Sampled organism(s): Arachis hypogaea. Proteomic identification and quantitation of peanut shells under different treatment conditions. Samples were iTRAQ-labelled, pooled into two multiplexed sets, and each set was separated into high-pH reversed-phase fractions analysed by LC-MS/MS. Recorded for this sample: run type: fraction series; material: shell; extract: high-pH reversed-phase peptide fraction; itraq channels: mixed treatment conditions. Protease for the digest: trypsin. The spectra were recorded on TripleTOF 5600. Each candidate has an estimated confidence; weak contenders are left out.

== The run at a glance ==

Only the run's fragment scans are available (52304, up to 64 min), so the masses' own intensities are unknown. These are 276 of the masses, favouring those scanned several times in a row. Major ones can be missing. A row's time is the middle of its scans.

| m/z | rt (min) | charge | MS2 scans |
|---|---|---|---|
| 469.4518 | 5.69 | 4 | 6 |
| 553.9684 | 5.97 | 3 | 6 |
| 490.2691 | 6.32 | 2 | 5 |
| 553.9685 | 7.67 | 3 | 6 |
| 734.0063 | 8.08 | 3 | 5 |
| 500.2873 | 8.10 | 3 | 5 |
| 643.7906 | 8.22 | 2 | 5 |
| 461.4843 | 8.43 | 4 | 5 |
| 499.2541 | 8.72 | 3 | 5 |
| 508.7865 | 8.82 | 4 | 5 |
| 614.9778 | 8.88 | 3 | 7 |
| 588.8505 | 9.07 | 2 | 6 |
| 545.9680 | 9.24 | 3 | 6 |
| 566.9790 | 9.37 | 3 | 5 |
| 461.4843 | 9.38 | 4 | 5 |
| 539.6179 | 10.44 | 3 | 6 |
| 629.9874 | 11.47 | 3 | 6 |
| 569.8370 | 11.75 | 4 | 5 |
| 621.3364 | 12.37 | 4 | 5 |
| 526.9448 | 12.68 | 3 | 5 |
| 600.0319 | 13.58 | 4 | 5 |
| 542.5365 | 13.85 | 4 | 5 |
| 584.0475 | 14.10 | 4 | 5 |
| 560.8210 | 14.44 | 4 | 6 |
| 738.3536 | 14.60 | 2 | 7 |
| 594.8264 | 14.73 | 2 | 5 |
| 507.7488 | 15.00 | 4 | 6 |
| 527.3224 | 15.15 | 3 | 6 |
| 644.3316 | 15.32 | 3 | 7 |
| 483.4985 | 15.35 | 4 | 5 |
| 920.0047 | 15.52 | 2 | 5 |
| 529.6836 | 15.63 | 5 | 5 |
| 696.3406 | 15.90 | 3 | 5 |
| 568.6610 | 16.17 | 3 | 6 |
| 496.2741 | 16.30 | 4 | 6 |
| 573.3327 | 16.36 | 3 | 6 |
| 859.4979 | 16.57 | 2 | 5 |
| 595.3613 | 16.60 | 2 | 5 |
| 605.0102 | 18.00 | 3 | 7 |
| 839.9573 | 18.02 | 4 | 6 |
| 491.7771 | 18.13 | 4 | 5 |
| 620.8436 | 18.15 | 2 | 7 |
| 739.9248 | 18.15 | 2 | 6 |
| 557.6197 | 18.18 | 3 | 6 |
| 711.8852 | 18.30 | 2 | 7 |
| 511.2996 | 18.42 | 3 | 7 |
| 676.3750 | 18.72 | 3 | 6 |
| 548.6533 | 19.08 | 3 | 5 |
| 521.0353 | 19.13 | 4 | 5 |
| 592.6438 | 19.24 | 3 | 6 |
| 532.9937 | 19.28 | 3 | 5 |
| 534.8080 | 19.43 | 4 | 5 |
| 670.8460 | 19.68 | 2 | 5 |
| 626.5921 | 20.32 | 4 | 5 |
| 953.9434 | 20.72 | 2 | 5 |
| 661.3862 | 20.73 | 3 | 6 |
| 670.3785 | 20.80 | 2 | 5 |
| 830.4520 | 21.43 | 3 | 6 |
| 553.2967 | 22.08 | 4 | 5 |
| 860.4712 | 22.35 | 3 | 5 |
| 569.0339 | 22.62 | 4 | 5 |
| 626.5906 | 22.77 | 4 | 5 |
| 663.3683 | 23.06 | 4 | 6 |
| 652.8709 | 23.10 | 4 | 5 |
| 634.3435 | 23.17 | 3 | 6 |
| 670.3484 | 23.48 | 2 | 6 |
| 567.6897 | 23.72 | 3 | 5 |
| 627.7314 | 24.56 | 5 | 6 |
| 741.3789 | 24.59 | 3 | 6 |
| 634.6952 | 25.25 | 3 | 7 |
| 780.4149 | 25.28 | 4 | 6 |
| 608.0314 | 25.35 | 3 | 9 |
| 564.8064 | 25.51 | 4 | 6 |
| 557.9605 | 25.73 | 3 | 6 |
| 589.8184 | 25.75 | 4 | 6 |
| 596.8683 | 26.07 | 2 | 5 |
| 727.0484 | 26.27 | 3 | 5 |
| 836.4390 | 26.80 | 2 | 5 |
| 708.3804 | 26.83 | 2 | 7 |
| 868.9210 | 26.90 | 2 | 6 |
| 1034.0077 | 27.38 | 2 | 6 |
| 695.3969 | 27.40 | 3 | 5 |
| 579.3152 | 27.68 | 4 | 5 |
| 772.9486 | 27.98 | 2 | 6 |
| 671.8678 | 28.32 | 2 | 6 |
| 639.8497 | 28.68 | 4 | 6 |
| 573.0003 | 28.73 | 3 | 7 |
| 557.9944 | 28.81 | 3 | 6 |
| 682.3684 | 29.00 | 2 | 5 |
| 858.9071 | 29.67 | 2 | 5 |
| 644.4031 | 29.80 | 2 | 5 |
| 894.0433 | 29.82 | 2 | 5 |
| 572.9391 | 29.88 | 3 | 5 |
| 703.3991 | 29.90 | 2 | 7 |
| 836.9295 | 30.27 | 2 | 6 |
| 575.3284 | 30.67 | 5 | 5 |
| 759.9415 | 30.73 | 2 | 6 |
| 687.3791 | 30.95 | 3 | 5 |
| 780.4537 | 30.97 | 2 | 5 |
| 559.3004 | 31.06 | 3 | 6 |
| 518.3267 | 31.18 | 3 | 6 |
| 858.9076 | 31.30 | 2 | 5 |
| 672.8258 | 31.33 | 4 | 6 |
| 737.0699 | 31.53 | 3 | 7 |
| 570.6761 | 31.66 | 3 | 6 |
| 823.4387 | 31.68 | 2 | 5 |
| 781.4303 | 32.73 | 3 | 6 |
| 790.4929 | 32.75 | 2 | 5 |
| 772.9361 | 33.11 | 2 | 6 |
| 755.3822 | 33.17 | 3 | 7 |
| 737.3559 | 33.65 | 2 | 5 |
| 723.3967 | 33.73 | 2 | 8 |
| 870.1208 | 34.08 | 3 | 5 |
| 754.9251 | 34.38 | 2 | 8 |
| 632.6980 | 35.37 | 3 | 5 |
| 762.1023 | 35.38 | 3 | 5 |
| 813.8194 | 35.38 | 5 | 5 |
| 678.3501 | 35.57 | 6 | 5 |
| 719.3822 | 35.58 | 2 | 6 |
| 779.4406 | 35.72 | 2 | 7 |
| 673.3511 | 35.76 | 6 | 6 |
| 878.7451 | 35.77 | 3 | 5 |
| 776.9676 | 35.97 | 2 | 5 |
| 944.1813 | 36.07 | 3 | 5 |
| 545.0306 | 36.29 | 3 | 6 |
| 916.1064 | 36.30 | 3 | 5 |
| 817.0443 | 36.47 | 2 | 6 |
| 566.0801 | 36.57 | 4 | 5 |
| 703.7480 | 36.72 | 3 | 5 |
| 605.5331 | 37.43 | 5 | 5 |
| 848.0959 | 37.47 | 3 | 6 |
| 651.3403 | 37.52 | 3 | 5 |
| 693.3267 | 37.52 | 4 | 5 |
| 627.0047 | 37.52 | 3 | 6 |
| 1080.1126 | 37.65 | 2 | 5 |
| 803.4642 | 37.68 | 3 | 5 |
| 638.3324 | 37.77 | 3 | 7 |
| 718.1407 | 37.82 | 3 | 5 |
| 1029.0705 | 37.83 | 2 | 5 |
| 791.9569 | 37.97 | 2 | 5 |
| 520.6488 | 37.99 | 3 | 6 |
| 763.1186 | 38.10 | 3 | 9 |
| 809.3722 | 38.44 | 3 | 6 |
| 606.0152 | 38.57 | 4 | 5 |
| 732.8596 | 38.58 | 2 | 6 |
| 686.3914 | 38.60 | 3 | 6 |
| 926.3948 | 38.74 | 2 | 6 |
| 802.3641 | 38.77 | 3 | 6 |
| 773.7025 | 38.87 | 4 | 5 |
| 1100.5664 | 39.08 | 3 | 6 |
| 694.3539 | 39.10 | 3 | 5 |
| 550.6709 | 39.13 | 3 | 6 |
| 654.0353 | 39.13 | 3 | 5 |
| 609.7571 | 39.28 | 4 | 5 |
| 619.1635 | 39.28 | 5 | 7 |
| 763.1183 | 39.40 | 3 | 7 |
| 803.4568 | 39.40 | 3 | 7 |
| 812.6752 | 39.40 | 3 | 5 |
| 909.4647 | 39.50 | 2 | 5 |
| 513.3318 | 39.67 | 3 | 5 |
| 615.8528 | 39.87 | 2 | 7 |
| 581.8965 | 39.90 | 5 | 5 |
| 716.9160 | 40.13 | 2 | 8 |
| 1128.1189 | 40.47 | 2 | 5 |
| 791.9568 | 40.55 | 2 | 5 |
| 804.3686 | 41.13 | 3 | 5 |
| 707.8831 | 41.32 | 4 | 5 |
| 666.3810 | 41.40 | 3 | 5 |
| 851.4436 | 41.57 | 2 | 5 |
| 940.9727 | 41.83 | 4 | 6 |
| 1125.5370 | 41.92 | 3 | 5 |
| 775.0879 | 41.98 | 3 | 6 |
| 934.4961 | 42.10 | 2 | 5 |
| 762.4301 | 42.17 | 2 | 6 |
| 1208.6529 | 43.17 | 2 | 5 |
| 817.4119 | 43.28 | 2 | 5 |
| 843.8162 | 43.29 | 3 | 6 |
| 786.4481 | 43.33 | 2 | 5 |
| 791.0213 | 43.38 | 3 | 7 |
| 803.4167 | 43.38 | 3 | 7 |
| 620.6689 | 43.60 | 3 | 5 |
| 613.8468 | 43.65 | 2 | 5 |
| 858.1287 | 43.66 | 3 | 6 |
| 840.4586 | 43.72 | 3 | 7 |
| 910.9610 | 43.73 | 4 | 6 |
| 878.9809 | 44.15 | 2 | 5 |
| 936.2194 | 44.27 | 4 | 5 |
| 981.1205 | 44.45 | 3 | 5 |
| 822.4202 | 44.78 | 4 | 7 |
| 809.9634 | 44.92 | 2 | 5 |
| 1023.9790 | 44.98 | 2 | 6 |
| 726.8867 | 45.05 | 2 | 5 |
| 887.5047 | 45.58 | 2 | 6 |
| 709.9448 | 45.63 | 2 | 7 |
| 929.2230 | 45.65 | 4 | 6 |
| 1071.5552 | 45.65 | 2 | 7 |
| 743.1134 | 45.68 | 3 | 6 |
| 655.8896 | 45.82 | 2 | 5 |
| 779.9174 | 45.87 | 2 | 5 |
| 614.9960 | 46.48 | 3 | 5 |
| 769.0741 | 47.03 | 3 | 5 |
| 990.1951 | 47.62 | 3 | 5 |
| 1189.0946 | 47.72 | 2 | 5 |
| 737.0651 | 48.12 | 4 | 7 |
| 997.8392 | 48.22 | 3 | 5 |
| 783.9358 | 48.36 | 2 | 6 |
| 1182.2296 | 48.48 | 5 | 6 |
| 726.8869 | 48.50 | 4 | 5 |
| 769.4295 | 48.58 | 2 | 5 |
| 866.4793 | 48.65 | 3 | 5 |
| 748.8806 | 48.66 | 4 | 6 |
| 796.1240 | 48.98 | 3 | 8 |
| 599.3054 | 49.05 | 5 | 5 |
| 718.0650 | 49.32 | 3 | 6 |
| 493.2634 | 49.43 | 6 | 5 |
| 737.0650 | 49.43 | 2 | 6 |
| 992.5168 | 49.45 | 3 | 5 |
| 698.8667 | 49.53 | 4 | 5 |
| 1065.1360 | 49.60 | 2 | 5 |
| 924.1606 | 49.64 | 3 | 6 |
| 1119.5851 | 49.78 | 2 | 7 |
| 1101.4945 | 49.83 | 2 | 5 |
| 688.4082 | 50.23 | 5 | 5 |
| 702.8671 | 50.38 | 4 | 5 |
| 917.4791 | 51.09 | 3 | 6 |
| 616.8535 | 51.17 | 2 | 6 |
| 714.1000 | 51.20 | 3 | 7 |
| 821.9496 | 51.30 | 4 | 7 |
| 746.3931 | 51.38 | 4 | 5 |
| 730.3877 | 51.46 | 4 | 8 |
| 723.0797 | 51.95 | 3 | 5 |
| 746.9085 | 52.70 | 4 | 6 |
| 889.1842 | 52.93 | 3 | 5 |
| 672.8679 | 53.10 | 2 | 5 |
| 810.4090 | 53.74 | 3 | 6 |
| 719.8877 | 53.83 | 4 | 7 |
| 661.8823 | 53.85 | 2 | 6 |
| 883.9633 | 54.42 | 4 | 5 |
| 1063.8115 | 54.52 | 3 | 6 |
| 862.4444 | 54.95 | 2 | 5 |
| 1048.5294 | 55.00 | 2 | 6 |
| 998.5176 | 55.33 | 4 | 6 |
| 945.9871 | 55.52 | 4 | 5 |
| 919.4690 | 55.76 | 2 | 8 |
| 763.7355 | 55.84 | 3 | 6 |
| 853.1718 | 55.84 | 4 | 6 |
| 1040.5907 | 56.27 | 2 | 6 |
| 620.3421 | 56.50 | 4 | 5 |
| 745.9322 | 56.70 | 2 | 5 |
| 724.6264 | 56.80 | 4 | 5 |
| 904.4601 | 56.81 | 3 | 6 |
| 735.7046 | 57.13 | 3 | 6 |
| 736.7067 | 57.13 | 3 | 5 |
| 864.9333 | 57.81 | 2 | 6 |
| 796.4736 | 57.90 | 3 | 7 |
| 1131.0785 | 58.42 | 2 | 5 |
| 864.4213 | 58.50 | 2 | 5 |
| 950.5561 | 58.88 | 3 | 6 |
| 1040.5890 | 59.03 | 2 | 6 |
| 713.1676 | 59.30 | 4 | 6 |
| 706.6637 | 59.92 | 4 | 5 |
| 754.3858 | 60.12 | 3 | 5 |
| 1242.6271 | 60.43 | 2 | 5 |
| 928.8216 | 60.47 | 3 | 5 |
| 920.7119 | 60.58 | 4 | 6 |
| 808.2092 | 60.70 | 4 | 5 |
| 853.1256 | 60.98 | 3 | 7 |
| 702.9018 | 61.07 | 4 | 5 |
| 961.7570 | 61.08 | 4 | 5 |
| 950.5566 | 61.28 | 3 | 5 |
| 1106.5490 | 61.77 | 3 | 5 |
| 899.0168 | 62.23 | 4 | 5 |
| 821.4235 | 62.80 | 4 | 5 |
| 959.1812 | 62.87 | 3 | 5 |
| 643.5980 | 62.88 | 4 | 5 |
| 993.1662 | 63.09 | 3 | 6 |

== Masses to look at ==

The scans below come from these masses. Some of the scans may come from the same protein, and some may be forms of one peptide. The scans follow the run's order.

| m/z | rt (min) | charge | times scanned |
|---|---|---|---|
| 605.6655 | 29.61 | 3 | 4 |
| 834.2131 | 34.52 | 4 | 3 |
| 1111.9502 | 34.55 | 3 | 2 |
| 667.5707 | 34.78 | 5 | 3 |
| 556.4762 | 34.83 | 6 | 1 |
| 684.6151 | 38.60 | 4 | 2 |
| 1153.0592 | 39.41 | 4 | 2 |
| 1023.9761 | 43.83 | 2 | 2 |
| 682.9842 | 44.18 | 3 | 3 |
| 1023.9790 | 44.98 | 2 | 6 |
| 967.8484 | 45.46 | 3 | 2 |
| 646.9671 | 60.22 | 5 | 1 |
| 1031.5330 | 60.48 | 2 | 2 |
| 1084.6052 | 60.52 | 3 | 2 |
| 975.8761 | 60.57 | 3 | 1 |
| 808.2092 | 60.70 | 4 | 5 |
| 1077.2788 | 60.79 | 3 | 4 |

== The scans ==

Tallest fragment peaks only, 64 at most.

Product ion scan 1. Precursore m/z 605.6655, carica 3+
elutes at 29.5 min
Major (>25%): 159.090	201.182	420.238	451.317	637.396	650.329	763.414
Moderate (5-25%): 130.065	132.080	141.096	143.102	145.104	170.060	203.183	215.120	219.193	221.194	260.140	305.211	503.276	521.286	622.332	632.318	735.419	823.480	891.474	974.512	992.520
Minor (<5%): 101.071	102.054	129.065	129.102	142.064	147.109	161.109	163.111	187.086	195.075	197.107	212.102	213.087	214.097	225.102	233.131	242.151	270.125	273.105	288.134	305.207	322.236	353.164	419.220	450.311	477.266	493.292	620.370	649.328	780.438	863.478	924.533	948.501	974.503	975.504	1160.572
Peak assignments: 451.317 -> y1, 637.396 -> y2, 823.480 -> y3, 924.533 -> y4, 420.238 -> b1, 521.286 -> b2, 650.329 -> b3, 763.414 -> b4, 891.474 -> b5, 992.520 -> b6, 620.370 -> y2-NH3, 503.276 -> b2-H2O, 632.318 -> b3-H2O, 974.512 -> b6-H2O, 975.504 -> b6-NH3, 493.292 -> a2, 622.332 -> a3, 735.419 -> a4, 863.478 -> a5, 242.151 -> int. LQ, 260.140 -> int. TW-CO, 270.125 -> int. TW-H2O, 288.134 -> int. TW, 101.071 -> Q immonium, 102.054 -> E immonium, 159.090 -> W immonium, 305.211 -> intact tag
Peptide call: [iTRAQ8plex]-DTELQTWWK[iTRAQ8plex], probability 99%
From: Lipoxygenase (Ahy_A09g045487, A0A445BMH5)

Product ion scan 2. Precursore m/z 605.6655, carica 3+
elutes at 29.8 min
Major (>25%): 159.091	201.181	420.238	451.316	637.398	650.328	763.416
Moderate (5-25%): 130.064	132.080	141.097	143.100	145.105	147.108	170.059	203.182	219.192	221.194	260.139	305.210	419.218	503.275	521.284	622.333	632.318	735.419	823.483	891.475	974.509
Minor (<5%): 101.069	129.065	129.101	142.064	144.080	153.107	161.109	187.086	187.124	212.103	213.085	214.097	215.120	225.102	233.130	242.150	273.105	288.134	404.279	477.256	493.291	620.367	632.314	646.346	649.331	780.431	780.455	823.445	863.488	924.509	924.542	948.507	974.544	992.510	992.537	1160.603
The same precursor as scan 1 and at about the same time. Recurring here: scan 1's b2, b3, b4, b5, b6, y1, y2 and y3.
Peak assignments: 451.316 -> y1, 637.398 -> y2, 823.483 -> y3, 924.509 -> y4, 420.238 -> b1, 521.284 -> b2, 650.328 -> b3, 763.416 -> b4, 891.475 -> b5, 992.510 -> b6, 620.367 -> y2-NH3, 503.275 -> b2-H2O, 632.318 -> b3-H2O, 974.509 -> b6-H2O, 1160.603 -> b7-H2O, 493.291 -> a2, 622.333 -> a3, 735.419 -> a4, 242.150 -> int. LQ, 260.139 -> int. TW-CO, 288.134 -> int. TW, 101.069 -> Q immonium, 159.091 -> W immonium, 305.210 -> intact tag
Peptide call: [iTRAQ8plex]-DTELQTWWK[iTRAQ8plex], probability 99%
From: Lipoxygenase (Ahy_A09g045487, A0A445BMH5)

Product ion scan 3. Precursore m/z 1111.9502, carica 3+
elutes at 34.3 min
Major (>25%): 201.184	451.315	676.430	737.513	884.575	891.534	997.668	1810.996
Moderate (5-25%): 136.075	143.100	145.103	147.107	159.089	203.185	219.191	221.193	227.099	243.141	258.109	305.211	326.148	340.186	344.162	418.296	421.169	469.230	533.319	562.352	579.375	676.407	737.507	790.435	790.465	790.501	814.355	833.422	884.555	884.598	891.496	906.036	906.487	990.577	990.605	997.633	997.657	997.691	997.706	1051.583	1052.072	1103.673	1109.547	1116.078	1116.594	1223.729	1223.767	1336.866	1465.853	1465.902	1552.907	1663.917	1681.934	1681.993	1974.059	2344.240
Peak assignments: 451.315 -> y1, 579.375 -> y2, 676.430 -> y3, 790.465 -> y4, 891.534 -> y5, 990.577 -> y6, 1103.673 -> y7, 737.513 -> b1, 884.575 -> b2, 997.668 -> b3, 1223.767 -> b5, 1336.866 -> b6, 1465.902 -> b7, 1552.907 -> b8, 1681.934 -> b9, 1810.996 -> b10, 1974.059 -> b11, 1051.583 -> b12²⁺, 1116.078 -> b13²⁺, 2344.240 -> b14, 562.352 -> y2-NH3, 258.109 -> int. QE, 340.186 -> int. LPE, 421.169 -> int. EYQ, 469.230 -> int. PELE, 136.075 -> Y immonium, 305.211 -> intact tag
Peptide call: [iTRAQ8plex]-K[iTRAQ8plex]FLPELESEEYQELVTNPQK[iTRAQ8plex], probability 99%
From: Lipoxygenase (Ahy_A09g045487, A0A445BMH5)

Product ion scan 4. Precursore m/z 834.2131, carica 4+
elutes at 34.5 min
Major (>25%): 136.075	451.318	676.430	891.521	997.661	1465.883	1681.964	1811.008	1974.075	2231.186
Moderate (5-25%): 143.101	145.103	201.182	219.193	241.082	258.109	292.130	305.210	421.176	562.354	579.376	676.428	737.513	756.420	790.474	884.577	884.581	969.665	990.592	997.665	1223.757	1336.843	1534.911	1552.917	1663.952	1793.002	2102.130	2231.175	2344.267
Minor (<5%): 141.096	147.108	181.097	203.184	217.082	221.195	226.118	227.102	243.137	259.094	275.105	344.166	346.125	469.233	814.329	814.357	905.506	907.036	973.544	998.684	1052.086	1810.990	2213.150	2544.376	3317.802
Same neutral mass as scan 3, in a different charge state and at about the same time. Shared peaks include that scan's b11, b14, y1, y2, y3, y4, y5 and y6.
Peak assignments: 451.318 -> y1, 579.376 -> y2, 676.430 -> y3, 790.474 -> y4, 891.521 -> y5, 990.592 -> y6, 737.513 -> b1, 884.581 -> b2, 997.665 -> b3, 1223.757 -> b5, 1336.843 -> b6, 1465.883 -> b7, 1552.917 -> b8, 1681.964 -> b9, 1811.008 -> b10, 1974.075 -> b11, 2102.130 -> b12, 2231.175 -> b13, 2344.267 -> b14, 2544.376 -> b16, 562.354 -> y2-NH3, 1534.911 -> b8-H2O, 1663.952 -> b9-H2O, 1793.002 -> b10-H2O, 2213.150 -> b13-H2O, 969.665 -> a3, 217.082 -> int. ES, 226.118 -> int. PQ, 227.102 -> int. PE, 241.082 -> int. EE-H2O, 243.137 -> int. EL, 258.109 -> int. QE, 259.094 -> int. EE, 292.130 -> int. YQ, 346.125 -> int. ESE, 469.233 -> int. PELE, 136.075 -> Y immonium
Peptide call: [iTRAQ8plex]-K[iTRAQ8plex]FLPELESEEYQELVTNPQK[iTRAQ8plex], probability 99%
From: Lipoxygenase (Ahy_A09g045487, A0A445BMH5)

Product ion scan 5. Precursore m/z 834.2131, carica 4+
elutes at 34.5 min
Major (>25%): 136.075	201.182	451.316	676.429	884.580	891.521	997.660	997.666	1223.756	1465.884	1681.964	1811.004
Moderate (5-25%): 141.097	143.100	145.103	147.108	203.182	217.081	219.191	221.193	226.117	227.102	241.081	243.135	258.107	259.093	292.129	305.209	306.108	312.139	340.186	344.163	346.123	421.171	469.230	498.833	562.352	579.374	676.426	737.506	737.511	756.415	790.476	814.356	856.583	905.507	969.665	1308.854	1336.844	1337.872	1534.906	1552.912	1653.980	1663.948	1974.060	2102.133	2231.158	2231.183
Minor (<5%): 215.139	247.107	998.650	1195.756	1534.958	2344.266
The same precursor as scan 4 and at about the same time. Shared peaks include that scan's b12, b13, b14, y1, y2, y3, y4 and y5.
Peak assignments: 451.316 -> y1, 579.374 -> y2, 676.429 -> y3, 790.476 -> y4, 891.521 -> y5, 737.511 -> b1, 884.580 -> b2, 997.666 -> b3, 1223.756 -> b5, 1336.844 -> b6, 1465.884 -> b7, 1552.912 -> b8, 1681.964 -> b9, 1811.004 -> b10, 1974.060 -> b11, 2102.133 -> b12, 2231.158 -> b13, 2344.266 -> b14, 562.352 -> y2-NH3, 1534.906 -> b8-H2O, 1663.948 -> b9-H2O, 856.583 -> a2, 969.665 -> a3, 1308.854 -> a6, 215.139 -> int. EL-CO, 217.081 -> int. ES, 226.117 -> int. PQ, 227.102 -> int. PE, 241.081 -> int. EE-H2O, 243.135 -> int. EL, 258.107 -> int. QE, 259.093 -> int. EE, 292.129 -> int. YQ, 340.186 -> int. LPE, 346.123 -> int. ESE, 421.171 -> int. EYQ, 469.230 -> int. PELE, 136.075 -> Y immonium, 305.209 -> intact tag
Peptide call: [iTRAQ8plex]-K[iTRAQ8plex]FLPELESEEYQELVTNPQK[iTRAQ8plex], probability 99%
From: Lipoxygenase (Ahy_A09g045487, A0A445BMH5)

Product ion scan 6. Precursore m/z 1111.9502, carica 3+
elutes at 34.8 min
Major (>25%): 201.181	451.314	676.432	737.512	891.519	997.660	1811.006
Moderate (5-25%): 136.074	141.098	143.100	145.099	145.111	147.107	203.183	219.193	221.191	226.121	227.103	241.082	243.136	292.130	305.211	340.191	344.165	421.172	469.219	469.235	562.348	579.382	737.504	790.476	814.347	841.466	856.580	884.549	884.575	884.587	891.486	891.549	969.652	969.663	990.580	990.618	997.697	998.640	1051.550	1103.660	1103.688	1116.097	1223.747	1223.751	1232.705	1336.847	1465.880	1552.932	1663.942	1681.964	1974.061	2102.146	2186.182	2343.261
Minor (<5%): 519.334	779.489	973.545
Same precursor as scan 3 and at about the same time. The peaks in common include scan 3's b13²⁺, y1, y2, y3, y4, y5, y6 and y7.
Peak assignments: 451.314 -> y1, 579.382 -> y2, 676.432 -> y3, 790.476 -> y4, 891.519 -> y5, 990.580 -> y6, 1103.660 -> y7, 1232.705 -> y8, 737.512 -> b1, 884.587 -> b2, 997.660 -> b3, 1223.751 -> b5, 1336.847 -> b6, 1465.880 -> b7, 1552.932 -> b8, 1681.964 -> b9, 1811.006 -> b10, 1974.061 -> b11, 2102.146 -> b12, 1051.550 -> b12²⁺, 1116.097 -> b13²⁺, 562.348 -> y2-NH3, 973.545 -> y6-NH3, 1663.942 -> b9-H2O, 856.580 -> a2, 969.663 -> a3, 227.103 -> int. PE, 292.130 -> int. YQ, 421.172 -> int. EYQ, 136.074 -> Y immonium, 305.211 -> intact tag
Peptide call: [iTRAQ8plex]-K[iTRAQ8plex]FLPELESEEYQELVTNPQK[iTRAQ8plex], probability 99%
From: Lipoxygenase (Ahy_A09g045487, A0A445BMH5)

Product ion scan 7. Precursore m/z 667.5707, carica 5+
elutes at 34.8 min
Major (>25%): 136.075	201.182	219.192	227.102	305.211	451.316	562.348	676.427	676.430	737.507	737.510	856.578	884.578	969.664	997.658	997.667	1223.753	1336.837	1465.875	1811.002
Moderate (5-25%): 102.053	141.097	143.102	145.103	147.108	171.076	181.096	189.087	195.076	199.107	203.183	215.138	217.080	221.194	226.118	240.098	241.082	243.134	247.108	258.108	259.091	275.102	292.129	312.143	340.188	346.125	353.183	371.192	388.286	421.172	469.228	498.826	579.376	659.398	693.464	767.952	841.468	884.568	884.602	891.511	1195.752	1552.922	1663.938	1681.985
The same neutral mass as scan 4, in a different charge state and at about the same time. Shared peaks include that scan's b7, b8, b9, b10, y1, y2, y3 and y5.
Peak assignments: 451.316 -> y1, 579.376 -> y2, 676.430 -> y3, 891.511 -> y5, 737.510 -> b1, 884.578 -> b2, 997.667 -> b3, 1223.753 -> b5, 1336.837 -> b6, 1465.875 -> b7, 1552.922 -> b8, 1681.985 -> b9, 841.468 -> b9²⁺, 1811.002 -> b10, 562.348 -> y2-NH3, 659.398 -> y3-NH3, 767.952 -> b8-H2O²⁺, 1663.938 -> b9-H2O, 856.578 -> a2, 969.664 -> a3, 189.087 -> int. ES-CO, 199.107 -> int. PE-CO, 215.138 -> int. EL-CO, 217.080 -> int. ES, 226.118 -> int. PQ, 227.102 -> int. PE, 240.098 -> int. QE-H2O, 241.082 -> int. EE-H2O, 243.134 -> int. EL, 258.108 -> int. QE, 259.091 -> int. EE, 292.129 -> int. YQ, 340.188 -> int. LPE, 346.125 -> int. ESE, 353.183 -> int. QEL-H2O, 371.192 -> int. QEL, 421.172 -> int. EYQ, 469.228 -> int. PELE, 102.053 -> E immonium, 136.075 -> Y immonium, 305.211 -> intact tag
Peptide call: [iTRAQ8plex]-K[iTRAQ8plex]FLPELESEEYQELVTNPQK[iTRAQ8plex], probability 99%
From: Lipoxygenase (Ahy_A09g045487, A0A445BMH5)

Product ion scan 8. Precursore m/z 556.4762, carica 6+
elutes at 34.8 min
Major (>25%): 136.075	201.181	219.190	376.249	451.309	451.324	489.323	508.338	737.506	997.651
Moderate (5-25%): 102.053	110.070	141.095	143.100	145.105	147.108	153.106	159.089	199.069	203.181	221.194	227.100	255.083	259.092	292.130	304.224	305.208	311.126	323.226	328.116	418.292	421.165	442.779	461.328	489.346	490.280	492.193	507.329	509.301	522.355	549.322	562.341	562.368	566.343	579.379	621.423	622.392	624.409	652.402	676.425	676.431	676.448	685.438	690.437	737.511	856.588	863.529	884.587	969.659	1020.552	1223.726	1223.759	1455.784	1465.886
Same neutral mass as scan 7, in a different charge state and at about the same time. Shared peaks include that scan's b1, b2, b3, b5, b7, y1, y2 and y3.
Peak assignments: 451.324 -> y1, 579.379 -> y2, 676.431 -> y3, 737.511 -> b1, 884.587 -> b2, 997.651 -> b3, 1223.759 -> b5, 1465.886 -> b7, 562.341 -> y2-NH3, 856.588 -> a2, 969.659 -> a3, 136.075 -> Y immonium
Peptide call: [iTRAQ8plex]-K[iTRAQ8plex]FLPELESEEYQELVTNPQK[iTRAQ8plex], probability 90%
From: Lipoxygenase (Ahy_A09g045487, A0A445BMH5)

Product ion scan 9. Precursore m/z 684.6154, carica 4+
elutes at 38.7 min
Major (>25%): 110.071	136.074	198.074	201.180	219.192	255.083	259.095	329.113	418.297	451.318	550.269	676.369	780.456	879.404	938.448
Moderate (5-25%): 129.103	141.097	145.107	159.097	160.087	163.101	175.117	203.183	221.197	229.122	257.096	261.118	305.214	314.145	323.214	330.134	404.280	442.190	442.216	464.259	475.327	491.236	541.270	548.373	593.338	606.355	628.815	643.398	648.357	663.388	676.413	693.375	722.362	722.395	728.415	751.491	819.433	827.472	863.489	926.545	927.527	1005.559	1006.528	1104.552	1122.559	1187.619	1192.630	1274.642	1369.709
Peak assignments: 175.117 -> y1, 593.338 -> y5, 722.395 -> y6, 1122.559 -> y10, 418.297 -> b1, 475.327 -> b2, 643.398 -> b4, 780.456 -> b5, 464.259 -> b6²⁺, 1187.619 -> b8, 1274.642 -> b9, 1104.552 -> y10-H2O, 1006.528 -> b7-H2O, 628.815 -> b9-H2O²⁺, 1369.709 -> b10-H2O, 110.071 -> H immonium, 136.074 -> Y immonium, 305.214 -> intact tag
Peptide call: [iTRAQ8plex]-IGPAHM[Oxidation]PYSLLLPTSDEGLTFR, probability 99%
From: Lipoxygenase (Ahy_A09g045487, A0A445BMH5)

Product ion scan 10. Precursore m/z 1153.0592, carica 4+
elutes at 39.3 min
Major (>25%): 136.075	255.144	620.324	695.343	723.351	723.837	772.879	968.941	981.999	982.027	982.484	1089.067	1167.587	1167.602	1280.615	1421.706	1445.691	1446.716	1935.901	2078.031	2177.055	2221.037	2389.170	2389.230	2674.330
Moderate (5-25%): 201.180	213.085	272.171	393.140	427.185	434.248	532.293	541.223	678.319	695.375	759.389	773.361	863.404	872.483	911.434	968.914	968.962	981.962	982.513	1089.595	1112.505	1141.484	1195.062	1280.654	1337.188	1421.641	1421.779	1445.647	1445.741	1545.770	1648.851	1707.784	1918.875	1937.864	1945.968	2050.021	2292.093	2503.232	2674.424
Peak assignments: 272.171 -> y2, 532.293 -> y4, 695.343 -> y5, 911.434 -> y7, 1112.505 -> y10, 1421.706 -> y13, 1648.851 -> y15, 981.999 -> y18²⁺, 2078.031 -> y19, 2177.055 -> y20, 1089.067 -> y20²⁺, 2292.093 -> y21, 2389.170 -> y22, 2503.232 -> y23, 1280.615 -> y24²⁺, 1337.188 -> y25²⁺, 434.248 -> b1, 620.324 -> b3, 1167.602 -> b7, 1445.691 -> b9, 723.351 -> b9²⁺, 772.879 -> b10²⁺, 1707.784 -> b11, 968.941 -> b13²⁺, 2221.037 -> b16, 255.144 -> y2-NH3, 678.319 -> y5-NH3, 1945.968 -> y18-NH3, 759.389 -> b4-NH3, 872.483 -> b5-NH3, 1918.875 -> b13-H2O, 393.140 -> int. YND, 427.185 -> int. PDVD, 541.223 -> int. PDVDN, 136.075 -> Y immonium
Peptide call: [iTRAQ8plex]-EADRIYDYDVYNDLGNPDVDNSLARPVLGGSSEYPYPR, probability 99%
From: Lipoxygenase (Ahy_A09g045487, A0A445BMH5)

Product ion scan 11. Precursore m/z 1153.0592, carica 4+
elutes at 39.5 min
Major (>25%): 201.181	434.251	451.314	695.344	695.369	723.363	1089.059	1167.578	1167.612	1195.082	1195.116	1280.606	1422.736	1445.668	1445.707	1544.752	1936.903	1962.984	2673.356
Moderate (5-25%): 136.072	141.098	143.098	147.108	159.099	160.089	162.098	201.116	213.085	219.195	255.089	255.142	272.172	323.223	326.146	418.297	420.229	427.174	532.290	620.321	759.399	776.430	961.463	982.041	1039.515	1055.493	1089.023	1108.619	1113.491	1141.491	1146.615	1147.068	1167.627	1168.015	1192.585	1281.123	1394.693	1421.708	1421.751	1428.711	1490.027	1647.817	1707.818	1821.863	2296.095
The same precursor as scan 10 and at about the same time. Shared peaks include that scan's b9, b11, y2, y4, y5, y13, y20²⁺ and y24²⁺.
Peak assignments: 272.172 -> y2, 532.290 -> y4, 695.344 -> y5, 1055.493 -> y9, 1421.708 -> y13, 1962.984 -> y18, 1039.515 -> y19²⁺, 1089.059 -> y20²⁺, 1195.082 -> y22²⁺, 1280.606 -> y24²⁺, 2673.356 -> y25, 1394.693 -> y26²⁺, 434.251 -> b1, 620.321 -> b3, 776.430 -> b4, 1167.578 -> b7, 1445.668 -> b9, 1544.752 -> b10, 1707.818 -> b11, 1821.863 -> b12, 1936.903 -> b13, 255.142 -> y2-NH3, 759.399 -> b4-NH3, 213.085 -> int. PD
Peptide call: [iTRAQ8plex]-EADRIYDYDVYNDLGNPDVDNSLARPVLGGSSEYPYPR, probability 99%
From: Lipoxygenase (Ahy_A09g045487, A0A445BMH5)

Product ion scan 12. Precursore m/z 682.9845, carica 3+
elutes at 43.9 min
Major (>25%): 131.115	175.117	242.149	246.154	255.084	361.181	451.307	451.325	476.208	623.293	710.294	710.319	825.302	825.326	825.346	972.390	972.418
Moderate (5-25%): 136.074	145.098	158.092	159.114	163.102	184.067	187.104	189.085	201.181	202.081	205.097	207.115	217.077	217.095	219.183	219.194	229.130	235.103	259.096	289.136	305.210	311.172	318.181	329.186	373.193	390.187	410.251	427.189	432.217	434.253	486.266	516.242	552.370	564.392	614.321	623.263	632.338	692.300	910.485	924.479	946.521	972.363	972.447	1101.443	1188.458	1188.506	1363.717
Peak assignments: 175.117 -> y1, 246.154 -> y2, 361.181 -> y3, 476.208 -> y4, 710.319 -> y6, 825.346 -> y7, 972.418 -> y8, 1101.443 -> y9, 1188.458 -> y10, 242.149 -> b2, 329.186 -> b3, 632.338 -> b6, 158.092 -> y1-NH3, 229.130 -> y2-NH3, 692.300 -> y6-H2O, 311.172 -> b3-H2O, 614.321 -> b6-H2O, 202.081 -> int. NS, 205.097 -> int. FG, 318.181 -> int. FGL
Peptide call: LQSVFGLNSEFDSFDDAR, probability 99%
From: Lipoxygenase (Ahy_A09g045487, A0A445BMH5)

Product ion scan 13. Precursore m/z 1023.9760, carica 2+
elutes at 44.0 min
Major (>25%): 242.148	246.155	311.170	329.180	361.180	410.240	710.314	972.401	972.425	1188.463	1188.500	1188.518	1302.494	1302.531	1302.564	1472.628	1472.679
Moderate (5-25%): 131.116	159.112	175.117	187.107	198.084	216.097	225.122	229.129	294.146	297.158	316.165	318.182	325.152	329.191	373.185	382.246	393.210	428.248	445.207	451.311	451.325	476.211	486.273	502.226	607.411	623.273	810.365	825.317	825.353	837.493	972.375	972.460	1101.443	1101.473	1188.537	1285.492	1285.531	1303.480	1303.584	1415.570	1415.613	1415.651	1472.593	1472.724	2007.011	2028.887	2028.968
Same neutral mass as scan 12, at another charge and at about the same time. Recurring here: scan 12's y2, y3, y4, y6, y7, y8, y9 and y10.
Peak assignments: 175.117 -> y1, 246.155 -> y2, 361.180 -> y3, 476.211 -> y4, 623.273 -> y5, 710.314 -> y6, 825.353 -> y7, 972.401 -> y8, 1101.443 -> y9, 1188.463 -> y10, 1302.531 -> y11, 1415.613 -> y12, 1472.628 -> y13, 810.365 -> y14²⁺, 242.148 -> b2, 329.180 -> b3, 428.248 -> b4, 229.129 -> y2-NH3, 1285.492 -> y11-NH3, 225.122 -> b2-NH3, 311.170 -> b3-H2O, 410.240 -> b4-H2O, 159.112 -> int. SV-CO, 187.107 -> int. SV, 216.097 -> int. QS, 318.182 -> int. FGL
Peptide call: LQSVFGLNSEFDSFDDAR, probability 99%
From: Lipoxygenase (Ahy_A09g045487, A0A445BMH5)

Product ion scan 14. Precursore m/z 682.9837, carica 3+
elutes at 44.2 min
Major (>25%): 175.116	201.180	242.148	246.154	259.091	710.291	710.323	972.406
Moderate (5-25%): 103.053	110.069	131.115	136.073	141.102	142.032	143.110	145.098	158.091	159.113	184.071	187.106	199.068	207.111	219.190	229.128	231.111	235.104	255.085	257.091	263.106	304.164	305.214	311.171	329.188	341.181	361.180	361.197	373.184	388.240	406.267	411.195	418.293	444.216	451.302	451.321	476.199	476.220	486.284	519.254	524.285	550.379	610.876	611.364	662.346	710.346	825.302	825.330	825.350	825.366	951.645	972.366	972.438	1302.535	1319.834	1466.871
The same precursor as scan 12 and at about the same time. The peaks in common include that scan's b3, y1, y2, y3, y4, y6, y7 and y8.
Peak assignments: 175.116 -> y1, 246.154 -> y2, 361.180 -> y3, 476.199 -> y4, 710.323 -> y6, 825.330 -> y7, 972.406 -> y8, 1302.535 -> y11, 242.148 -> b2, 329.188 -> b3, 158.091 -> y1-NH3, 229.128 -> y2-NH3, 311.171 -> b3-H2O, 304.164 -> int. VFG
Peptide call: LQSVFGLNSEFDSFDDAR, probability 99%
From: Lipoxygenase (Ahy_A09g045487, A0A445BMH5)

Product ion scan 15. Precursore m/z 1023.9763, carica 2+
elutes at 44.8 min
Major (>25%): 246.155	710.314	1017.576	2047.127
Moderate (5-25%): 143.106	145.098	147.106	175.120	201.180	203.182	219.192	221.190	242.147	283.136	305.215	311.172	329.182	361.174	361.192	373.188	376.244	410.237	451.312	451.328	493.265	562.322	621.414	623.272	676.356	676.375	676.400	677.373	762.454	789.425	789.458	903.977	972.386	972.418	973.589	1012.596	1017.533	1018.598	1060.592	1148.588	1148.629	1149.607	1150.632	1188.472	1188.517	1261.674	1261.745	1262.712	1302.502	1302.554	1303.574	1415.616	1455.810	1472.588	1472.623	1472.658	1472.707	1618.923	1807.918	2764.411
The same precursor as scan 13. Recurring here: that scan's y1, y2, y5, y6, y8, y10, y12 and y13.
Peak assignments: 175.120 -> y1, 246.155 -> y2, 623.272 -> y5, 710.314 -> y6, 972.418 -> y8, 1188.472 -> y10, 1302.502 -> y11, 1415.616 -> y12, 1472.623 -> y13, 242.147 -> b2, 329.182 -> b3, 311.172 -> b3-H2O, 410.237 -> b4-H2O
Peptide call: LQSVFGLNSEFDSFDDAR, probability 99%
From: Lipoxygenase (Ahy_A09g045487, A0A445BMH5)

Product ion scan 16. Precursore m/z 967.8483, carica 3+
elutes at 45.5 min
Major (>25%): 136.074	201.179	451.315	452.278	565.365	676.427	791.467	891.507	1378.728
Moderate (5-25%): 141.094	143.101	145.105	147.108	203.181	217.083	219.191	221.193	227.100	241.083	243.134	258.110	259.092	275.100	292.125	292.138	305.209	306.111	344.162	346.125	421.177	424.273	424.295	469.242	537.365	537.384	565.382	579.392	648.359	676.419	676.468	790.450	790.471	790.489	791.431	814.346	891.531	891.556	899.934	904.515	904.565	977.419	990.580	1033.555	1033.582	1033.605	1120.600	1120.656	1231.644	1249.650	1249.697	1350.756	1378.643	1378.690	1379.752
Compared with scan 8, the neutral mass is about 432.29 Da lighter. Shared peaks include scan 8's y1 and y3. Moved by the same mass: scan 8's b3 to 565.365 (b2 here), b5 to 791.467 (b4 here), b7 to 1033.582 (b6 here).
Peak assignments: 451.315 -> y1, 676.427 -> y3, 790.471 -> y4, 891.531 -> y5, 990.580 -> y6, 452.278 -> b1, 565.365 -> b2, 791.467 -> b4, 1033.582 -> b6, 1120.600 -> b7, 1249.650 -> b8, 1378.690 -> b9, 1231.644 -> b8-H2O, 537.365 -> a2, 217.083 -> int. ES, 227.100 -> int. PE, 241.083 -> int. EE-H2O, 243.134 -> int. EL, 259.092 -> int. EE, 346.125 -> int. ESE, 136.074 -> Y immonium, 305.209 -> intact tag
Peptide call: [iTRAQ8plex]-FLPELESEEYQELVTNPQK[iTRAQ8plex], probability 99%
From: Lipoxygenase (Ahy_A09g045487, A0A445BMH5)

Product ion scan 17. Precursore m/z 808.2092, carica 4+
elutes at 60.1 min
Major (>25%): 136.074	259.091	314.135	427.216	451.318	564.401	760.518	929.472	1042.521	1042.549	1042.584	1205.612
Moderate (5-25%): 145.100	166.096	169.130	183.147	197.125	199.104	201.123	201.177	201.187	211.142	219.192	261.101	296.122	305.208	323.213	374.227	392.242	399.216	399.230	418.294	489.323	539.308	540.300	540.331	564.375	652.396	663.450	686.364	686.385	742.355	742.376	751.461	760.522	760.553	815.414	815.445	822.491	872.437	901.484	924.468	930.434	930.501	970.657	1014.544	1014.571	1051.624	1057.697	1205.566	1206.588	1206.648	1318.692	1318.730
Peak assignments: 451.318 -> y1, 564.401 -> y2, 760.522 -> y4, 970.657 -> y6, 1057.697 -> y7, 392.242 -> b1, 539.308 -> b2, 686.385 -> b3, 815.414 -> b4, 872.437 -> b5, 929.472 -> b6, 1042.549 -> b7, 1205.612 -> b8, 1318.692 -> b9, 296.122 -> int. PTD-H2O, 314.135 -> int. PTD, 427.216 -> int. LPTD, 540.300 -> int. PTDII, 136.074 -> Y immonium
Peptide call: [iTRAQ8plex]-SFFEGGIYLPTDIISDISPLPVLK[iTRAQ8plex], probability 99%
From: Lipoxygenase (Ahy_A09g045487, A0A445BMH5)

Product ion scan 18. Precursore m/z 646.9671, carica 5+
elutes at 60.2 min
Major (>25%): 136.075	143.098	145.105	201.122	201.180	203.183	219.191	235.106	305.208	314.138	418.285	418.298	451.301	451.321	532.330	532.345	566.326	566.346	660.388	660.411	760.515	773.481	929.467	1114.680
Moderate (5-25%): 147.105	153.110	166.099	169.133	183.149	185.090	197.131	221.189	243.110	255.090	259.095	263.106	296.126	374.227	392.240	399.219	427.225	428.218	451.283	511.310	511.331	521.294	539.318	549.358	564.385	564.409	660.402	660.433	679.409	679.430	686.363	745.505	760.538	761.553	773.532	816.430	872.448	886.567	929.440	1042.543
Peak assignments: 451.321 -> y1, 564.409 -> y2, 760.515 -> y4, 392.240 -> b1, 539.318 -> b2, 872.448 -> b5, 929.467 -> b6, 1042.543 -> b7, 521.294 -> b2-H2O, 511.310 -> a2, 296.126 -> int. PTD-H2O, 314.138 -> int. PTD, 136.075 -> Y immonium
Peptide call: [iTRAQ8plex]-SFFEGGIYLPTDIISDISPLPVLK[iTRAQ8plex] selected as M+1, probability 85%; alternatively something unlisted, probability 15%
From: Lipoxygenase (Ahy_A09g045487, A0A445BMH5)

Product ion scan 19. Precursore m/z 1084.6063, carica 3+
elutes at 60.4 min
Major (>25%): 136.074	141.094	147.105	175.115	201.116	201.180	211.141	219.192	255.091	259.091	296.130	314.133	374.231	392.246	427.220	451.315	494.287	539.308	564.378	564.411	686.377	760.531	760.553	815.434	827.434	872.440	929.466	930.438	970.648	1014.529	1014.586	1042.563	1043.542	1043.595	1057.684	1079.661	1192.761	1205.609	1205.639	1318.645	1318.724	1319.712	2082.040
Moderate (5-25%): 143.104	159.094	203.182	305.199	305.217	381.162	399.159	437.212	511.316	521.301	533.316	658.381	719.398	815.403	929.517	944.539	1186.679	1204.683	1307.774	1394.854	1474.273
Against scan 17, the neutral mass is about 21.99 Da heavier. Recurring here: that scan's b6, b7, b8, y1, y2, y4, y6 and y7.
Peak assignments: 451.315 -> y1, 564.411 -> y2, 760.531 -> y4, 970.648 -> y6, 1057.684 -> y7, 1307.774 -> y9, 392.246 -> b1, 539.308 -> b2, 686.377 -> b3, 815.434 -> b4, 872.440 -> b5, 929.466 -> b6, 1042.563 -> b7, 1205.609 -> b8, 1318.724 -> b9, 2082.040 -> b16, 521.301 -> b2-H2O, 511.316 -> a2, 658.381 -> a3, 314.133 -> int. PTD, 427.220 -> int. LPTD, 136.074 -> Y immonium
Peptide call: [iTRAQ8plex]-SFFEGGIYLPTDIISDISPLPVLK[iTRAQ8plex] + a sodium ion in place of a proton (+21.982 Da) (site open), probability 90%
From: Lipoxygenase (Ahy_A09g045487, A0A445BMH5)

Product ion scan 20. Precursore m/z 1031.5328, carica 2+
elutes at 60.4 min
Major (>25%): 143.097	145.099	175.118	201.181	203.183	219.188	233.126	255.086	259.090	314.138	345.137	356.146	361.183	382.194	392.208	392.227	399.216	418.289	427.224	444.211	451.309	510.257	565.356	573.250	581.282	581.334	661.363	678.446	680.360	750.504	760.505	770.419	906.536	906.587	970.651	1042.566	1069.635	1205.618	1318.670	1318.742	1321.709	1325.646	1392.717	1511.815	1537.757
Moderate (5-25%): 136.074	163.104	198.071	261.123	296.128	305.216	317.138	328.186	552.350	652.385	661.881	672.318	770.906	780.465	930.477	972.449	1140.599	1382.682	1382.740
Peak assignments: none
Peptide call: none found

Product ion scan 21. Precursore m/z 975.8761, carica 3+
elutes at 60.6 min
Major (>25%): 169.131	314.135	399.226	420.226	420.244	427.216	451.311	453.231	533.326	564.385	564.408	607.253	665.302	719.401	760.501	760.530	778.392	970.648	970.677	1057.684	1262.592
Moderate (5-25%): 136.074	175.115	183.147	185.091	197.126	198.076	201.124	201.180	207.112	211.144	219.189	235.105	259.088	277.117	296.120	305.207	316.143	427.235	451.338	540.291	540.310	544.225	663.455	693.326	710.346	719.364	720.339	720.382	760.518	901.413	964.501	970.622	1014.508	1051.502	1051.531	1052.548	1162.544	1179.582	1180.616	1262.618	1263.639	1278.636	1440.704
Against scan 17, the neutral mass is about 304.20 Da lighter. Recurring here: scan 17's y1, y2, y4, y6 and y7. Moved by the same mass: that scan's b2 to 235.105, b8 to 901.413, b9 to 1014.508.
Peak assignments: 451.311 -> y1, 564.408 -> y2, 663.455 -> y3, 760.518 -> y4, 970.648 -> y6, 1057.684 -> y7, 235.105 -> b2, 901.413 -> b8, 1014.508 -> b9, 1440.704 -> b13, 607.253 -> b6-H2O, 720.339 -> b7-H2O, 207.112 -> a2, 296.120 -> int. PTD-H2O, 314.135 -> int. PTD, 427.216 -> int. LPTD, 136.074 -> Y immonium
Peptide call: SFFEGGIYLPTDIISDISPLPVLK[iTRAQ8plex], probability 90%
From: Lipoxygenase (Ahy_A09g045487, A0A445BMH5)

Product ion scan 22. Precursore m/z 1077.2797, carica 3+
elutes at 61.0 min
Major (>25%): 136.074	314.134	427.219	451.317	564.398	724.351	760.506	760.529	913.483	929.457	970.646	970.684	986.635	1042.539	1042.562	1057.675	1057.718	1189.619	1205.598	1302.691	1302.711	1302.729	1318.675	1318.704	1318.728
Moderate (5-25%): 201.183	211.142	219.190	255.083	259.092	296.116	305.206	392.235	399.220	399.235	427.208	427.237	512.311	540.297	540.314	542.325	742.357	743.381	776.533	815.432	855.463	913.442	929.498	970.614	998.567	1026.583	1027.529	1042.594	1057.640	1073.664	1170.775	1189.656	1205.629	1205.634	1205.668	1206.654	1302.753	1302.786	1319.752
The same neutral mass as scan 17, at another charge. Recurring here: that scan's b7, b8, b9, y1, y2, y4, y6 and y7.
Peak assignments: 451.317 -> y1, 564.398 -> y2, 760.529 -> y4, 970.646 -> y6, 1057.675 -> y7, 1170.775 -> y8, 815.432 -> b4, 929.457 -> b6, 1042.562 -> b7, 1205.629 -> b8, 1318.704 -> b9, 314.134 -> int. PTD, 427.219 -> int. LPTD, 136.074 -> Y immonium
Peptide call: [iTRAQ8plex]-SFFEGGIYLPTDIISDISPLPVLK[iTRAQ8plex], probability 90%
From: Lipoxygenase (Ahy_A09g045487, A0A445BMH5)

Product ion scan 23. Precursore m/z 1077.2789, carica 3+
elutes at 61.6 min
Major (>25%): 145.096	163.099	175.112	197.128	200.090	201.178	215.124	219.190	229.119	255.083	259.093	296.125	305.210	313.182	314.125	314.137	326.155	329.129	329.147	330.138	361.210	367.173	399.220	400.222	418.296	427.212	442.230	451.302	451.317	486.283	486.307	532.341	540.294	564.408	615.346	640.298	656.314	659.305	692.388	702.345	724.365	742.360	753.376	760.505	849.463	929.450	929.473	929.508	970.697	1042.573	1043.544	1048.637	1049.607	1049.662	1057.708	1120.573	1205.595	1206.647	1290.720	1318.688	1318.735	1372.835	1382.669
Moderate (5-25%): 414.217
The same precursor as scan 22. Recurring here: that scan's b6, b9, y1 and y2.
Peak assignments: 451.317 -> y1, 564.408 -> y2, 1057.708 -> y7, 1372.835 -> y10, 929.473 -> b6, 1205.595 -> b8, 1318.688 -> b9, 305.210 -> intact tag
Peptide call: [iTRAQ8plex]-SFFEGGIYLPTDIISDISPLPVLK[iTRAQ8plex], probability 90%
From: Lipoxygenase (Ahy_A09g045487, A0A445BMH5)

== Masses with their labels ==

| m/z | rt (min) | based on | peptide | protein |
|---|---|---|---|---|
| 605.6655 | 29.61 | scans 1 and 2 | [iTRAQ8plex]-DTELQTWWK[iTRAQ8plex] | Lipoxygenase (A0A445BMH5) |
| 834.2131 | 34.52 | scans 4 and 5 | [iTRAQ8plex]-K[iTRAQ8plex]FLPELESEEYQELVTNPQK[iTRAQ8plex] | Lipoxygenase (A0A445BMH5) |
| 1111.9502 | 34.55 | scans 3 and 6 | [iTRAQ8plex]-K[iTRAQ8plex]FLPELESEEYQELVTNPQK[iTRAQ8plex] | Lipoxygenase (A0A445BMH5) |
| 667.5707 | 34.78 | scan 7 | [iTRAQ8plex]-K[iTRAQ8plex]FLPELESEEYQELVTNPQK[iTRAQ8plex] | Lipoxygenase (A0A445BMH5) |
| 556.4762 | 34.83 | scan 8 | [iTRAQ8plex]-K[iTRAQ8plex]FLPELESEEYQELVTNPQK[iTRAQ8plex] | Lipoxygenase (A0A445BMH5) |
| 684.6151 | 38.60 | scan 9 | [iTRAQ8plex]-IGPAHM[Oxidation]PYSLLLPTSDEGLTFR | Lipoxygenase (A0A445BMH5) |
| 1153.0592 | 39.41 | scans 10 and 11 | [iTRAQ8plex]-EADRIYDYDVYNDLGNPDVDNSLARPVLGGSSEYPYPR | Lipoxygenase (A0A445BMH5) |
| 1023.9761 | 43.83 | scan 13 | LQSVFGLNSEFDSFDDAR | Lipoxygenase (A0A445BMH5) |
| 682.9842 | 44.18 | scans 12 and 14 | LQSVFGLNSEFDSFDDAR | Lipoxygenase (A0A445BMH5) |
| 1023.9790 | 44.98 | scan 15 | LQSVFGLNSEFDSFDDAR | Lipoxygenase (A0A445BMH5) |
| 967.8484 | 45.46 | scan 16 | [iTRAQ8plex]-FLPELESEEYQELVTNPQK[iTRAQ8plex] | Lipoxygenase (A0A445BMH5) |
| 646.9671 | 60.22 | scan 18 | [iTRAQ8plex]-SFFEGGIYLPTDIISDISPLPVLK[iTRAQ8plex] selected as M+1 | Lipoxygenase (A0A445BMH5) |
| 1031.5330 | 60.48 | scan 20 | not assigned | - |
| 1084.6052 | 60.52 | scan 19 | [iTRAQ8plex]-SFFEGGIYLPTDIISDISPLPVLK[iTRAQ8plex] plus a sodium ion in place of a proton (+21.982 Da), site not determined | Lipoxygenase (A0A445BMH5) |
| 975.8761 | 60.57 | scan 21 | SFFEGGIYLPTDIISDISPLPVLK[iTRAQ8plex] | Lipoxygenase (A0A445BMH5) |
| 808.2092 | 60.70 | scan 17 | [iTRAQ8plex]-SFFEGGIYLPTDIISDISPLPVLK[iTRAQ8plex] | Lipoxygenase (A0A445BMH5) |
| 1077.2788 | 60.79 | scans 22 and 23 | [iTRAQ8plex]-SFFEGGIYLPTDIISDISPLPVLK[iTRAQ8plex] | Lipoxygenase (A0A445BMH5) |

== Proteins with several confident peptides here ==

- Scans 1, 2, 3, 4, 5, 6, 7, 8, 9, 10, 11, 12, 13, 14, 15, 16, 17, 18, 19, 21, 22 and 23: 7 peptides of Lipoxygenase (Ahy_A09g045487, A0A445BMH5). These scans cover residues 209-246, 300-341, 671-679, 742-761 and 838-859 of its 867 residues.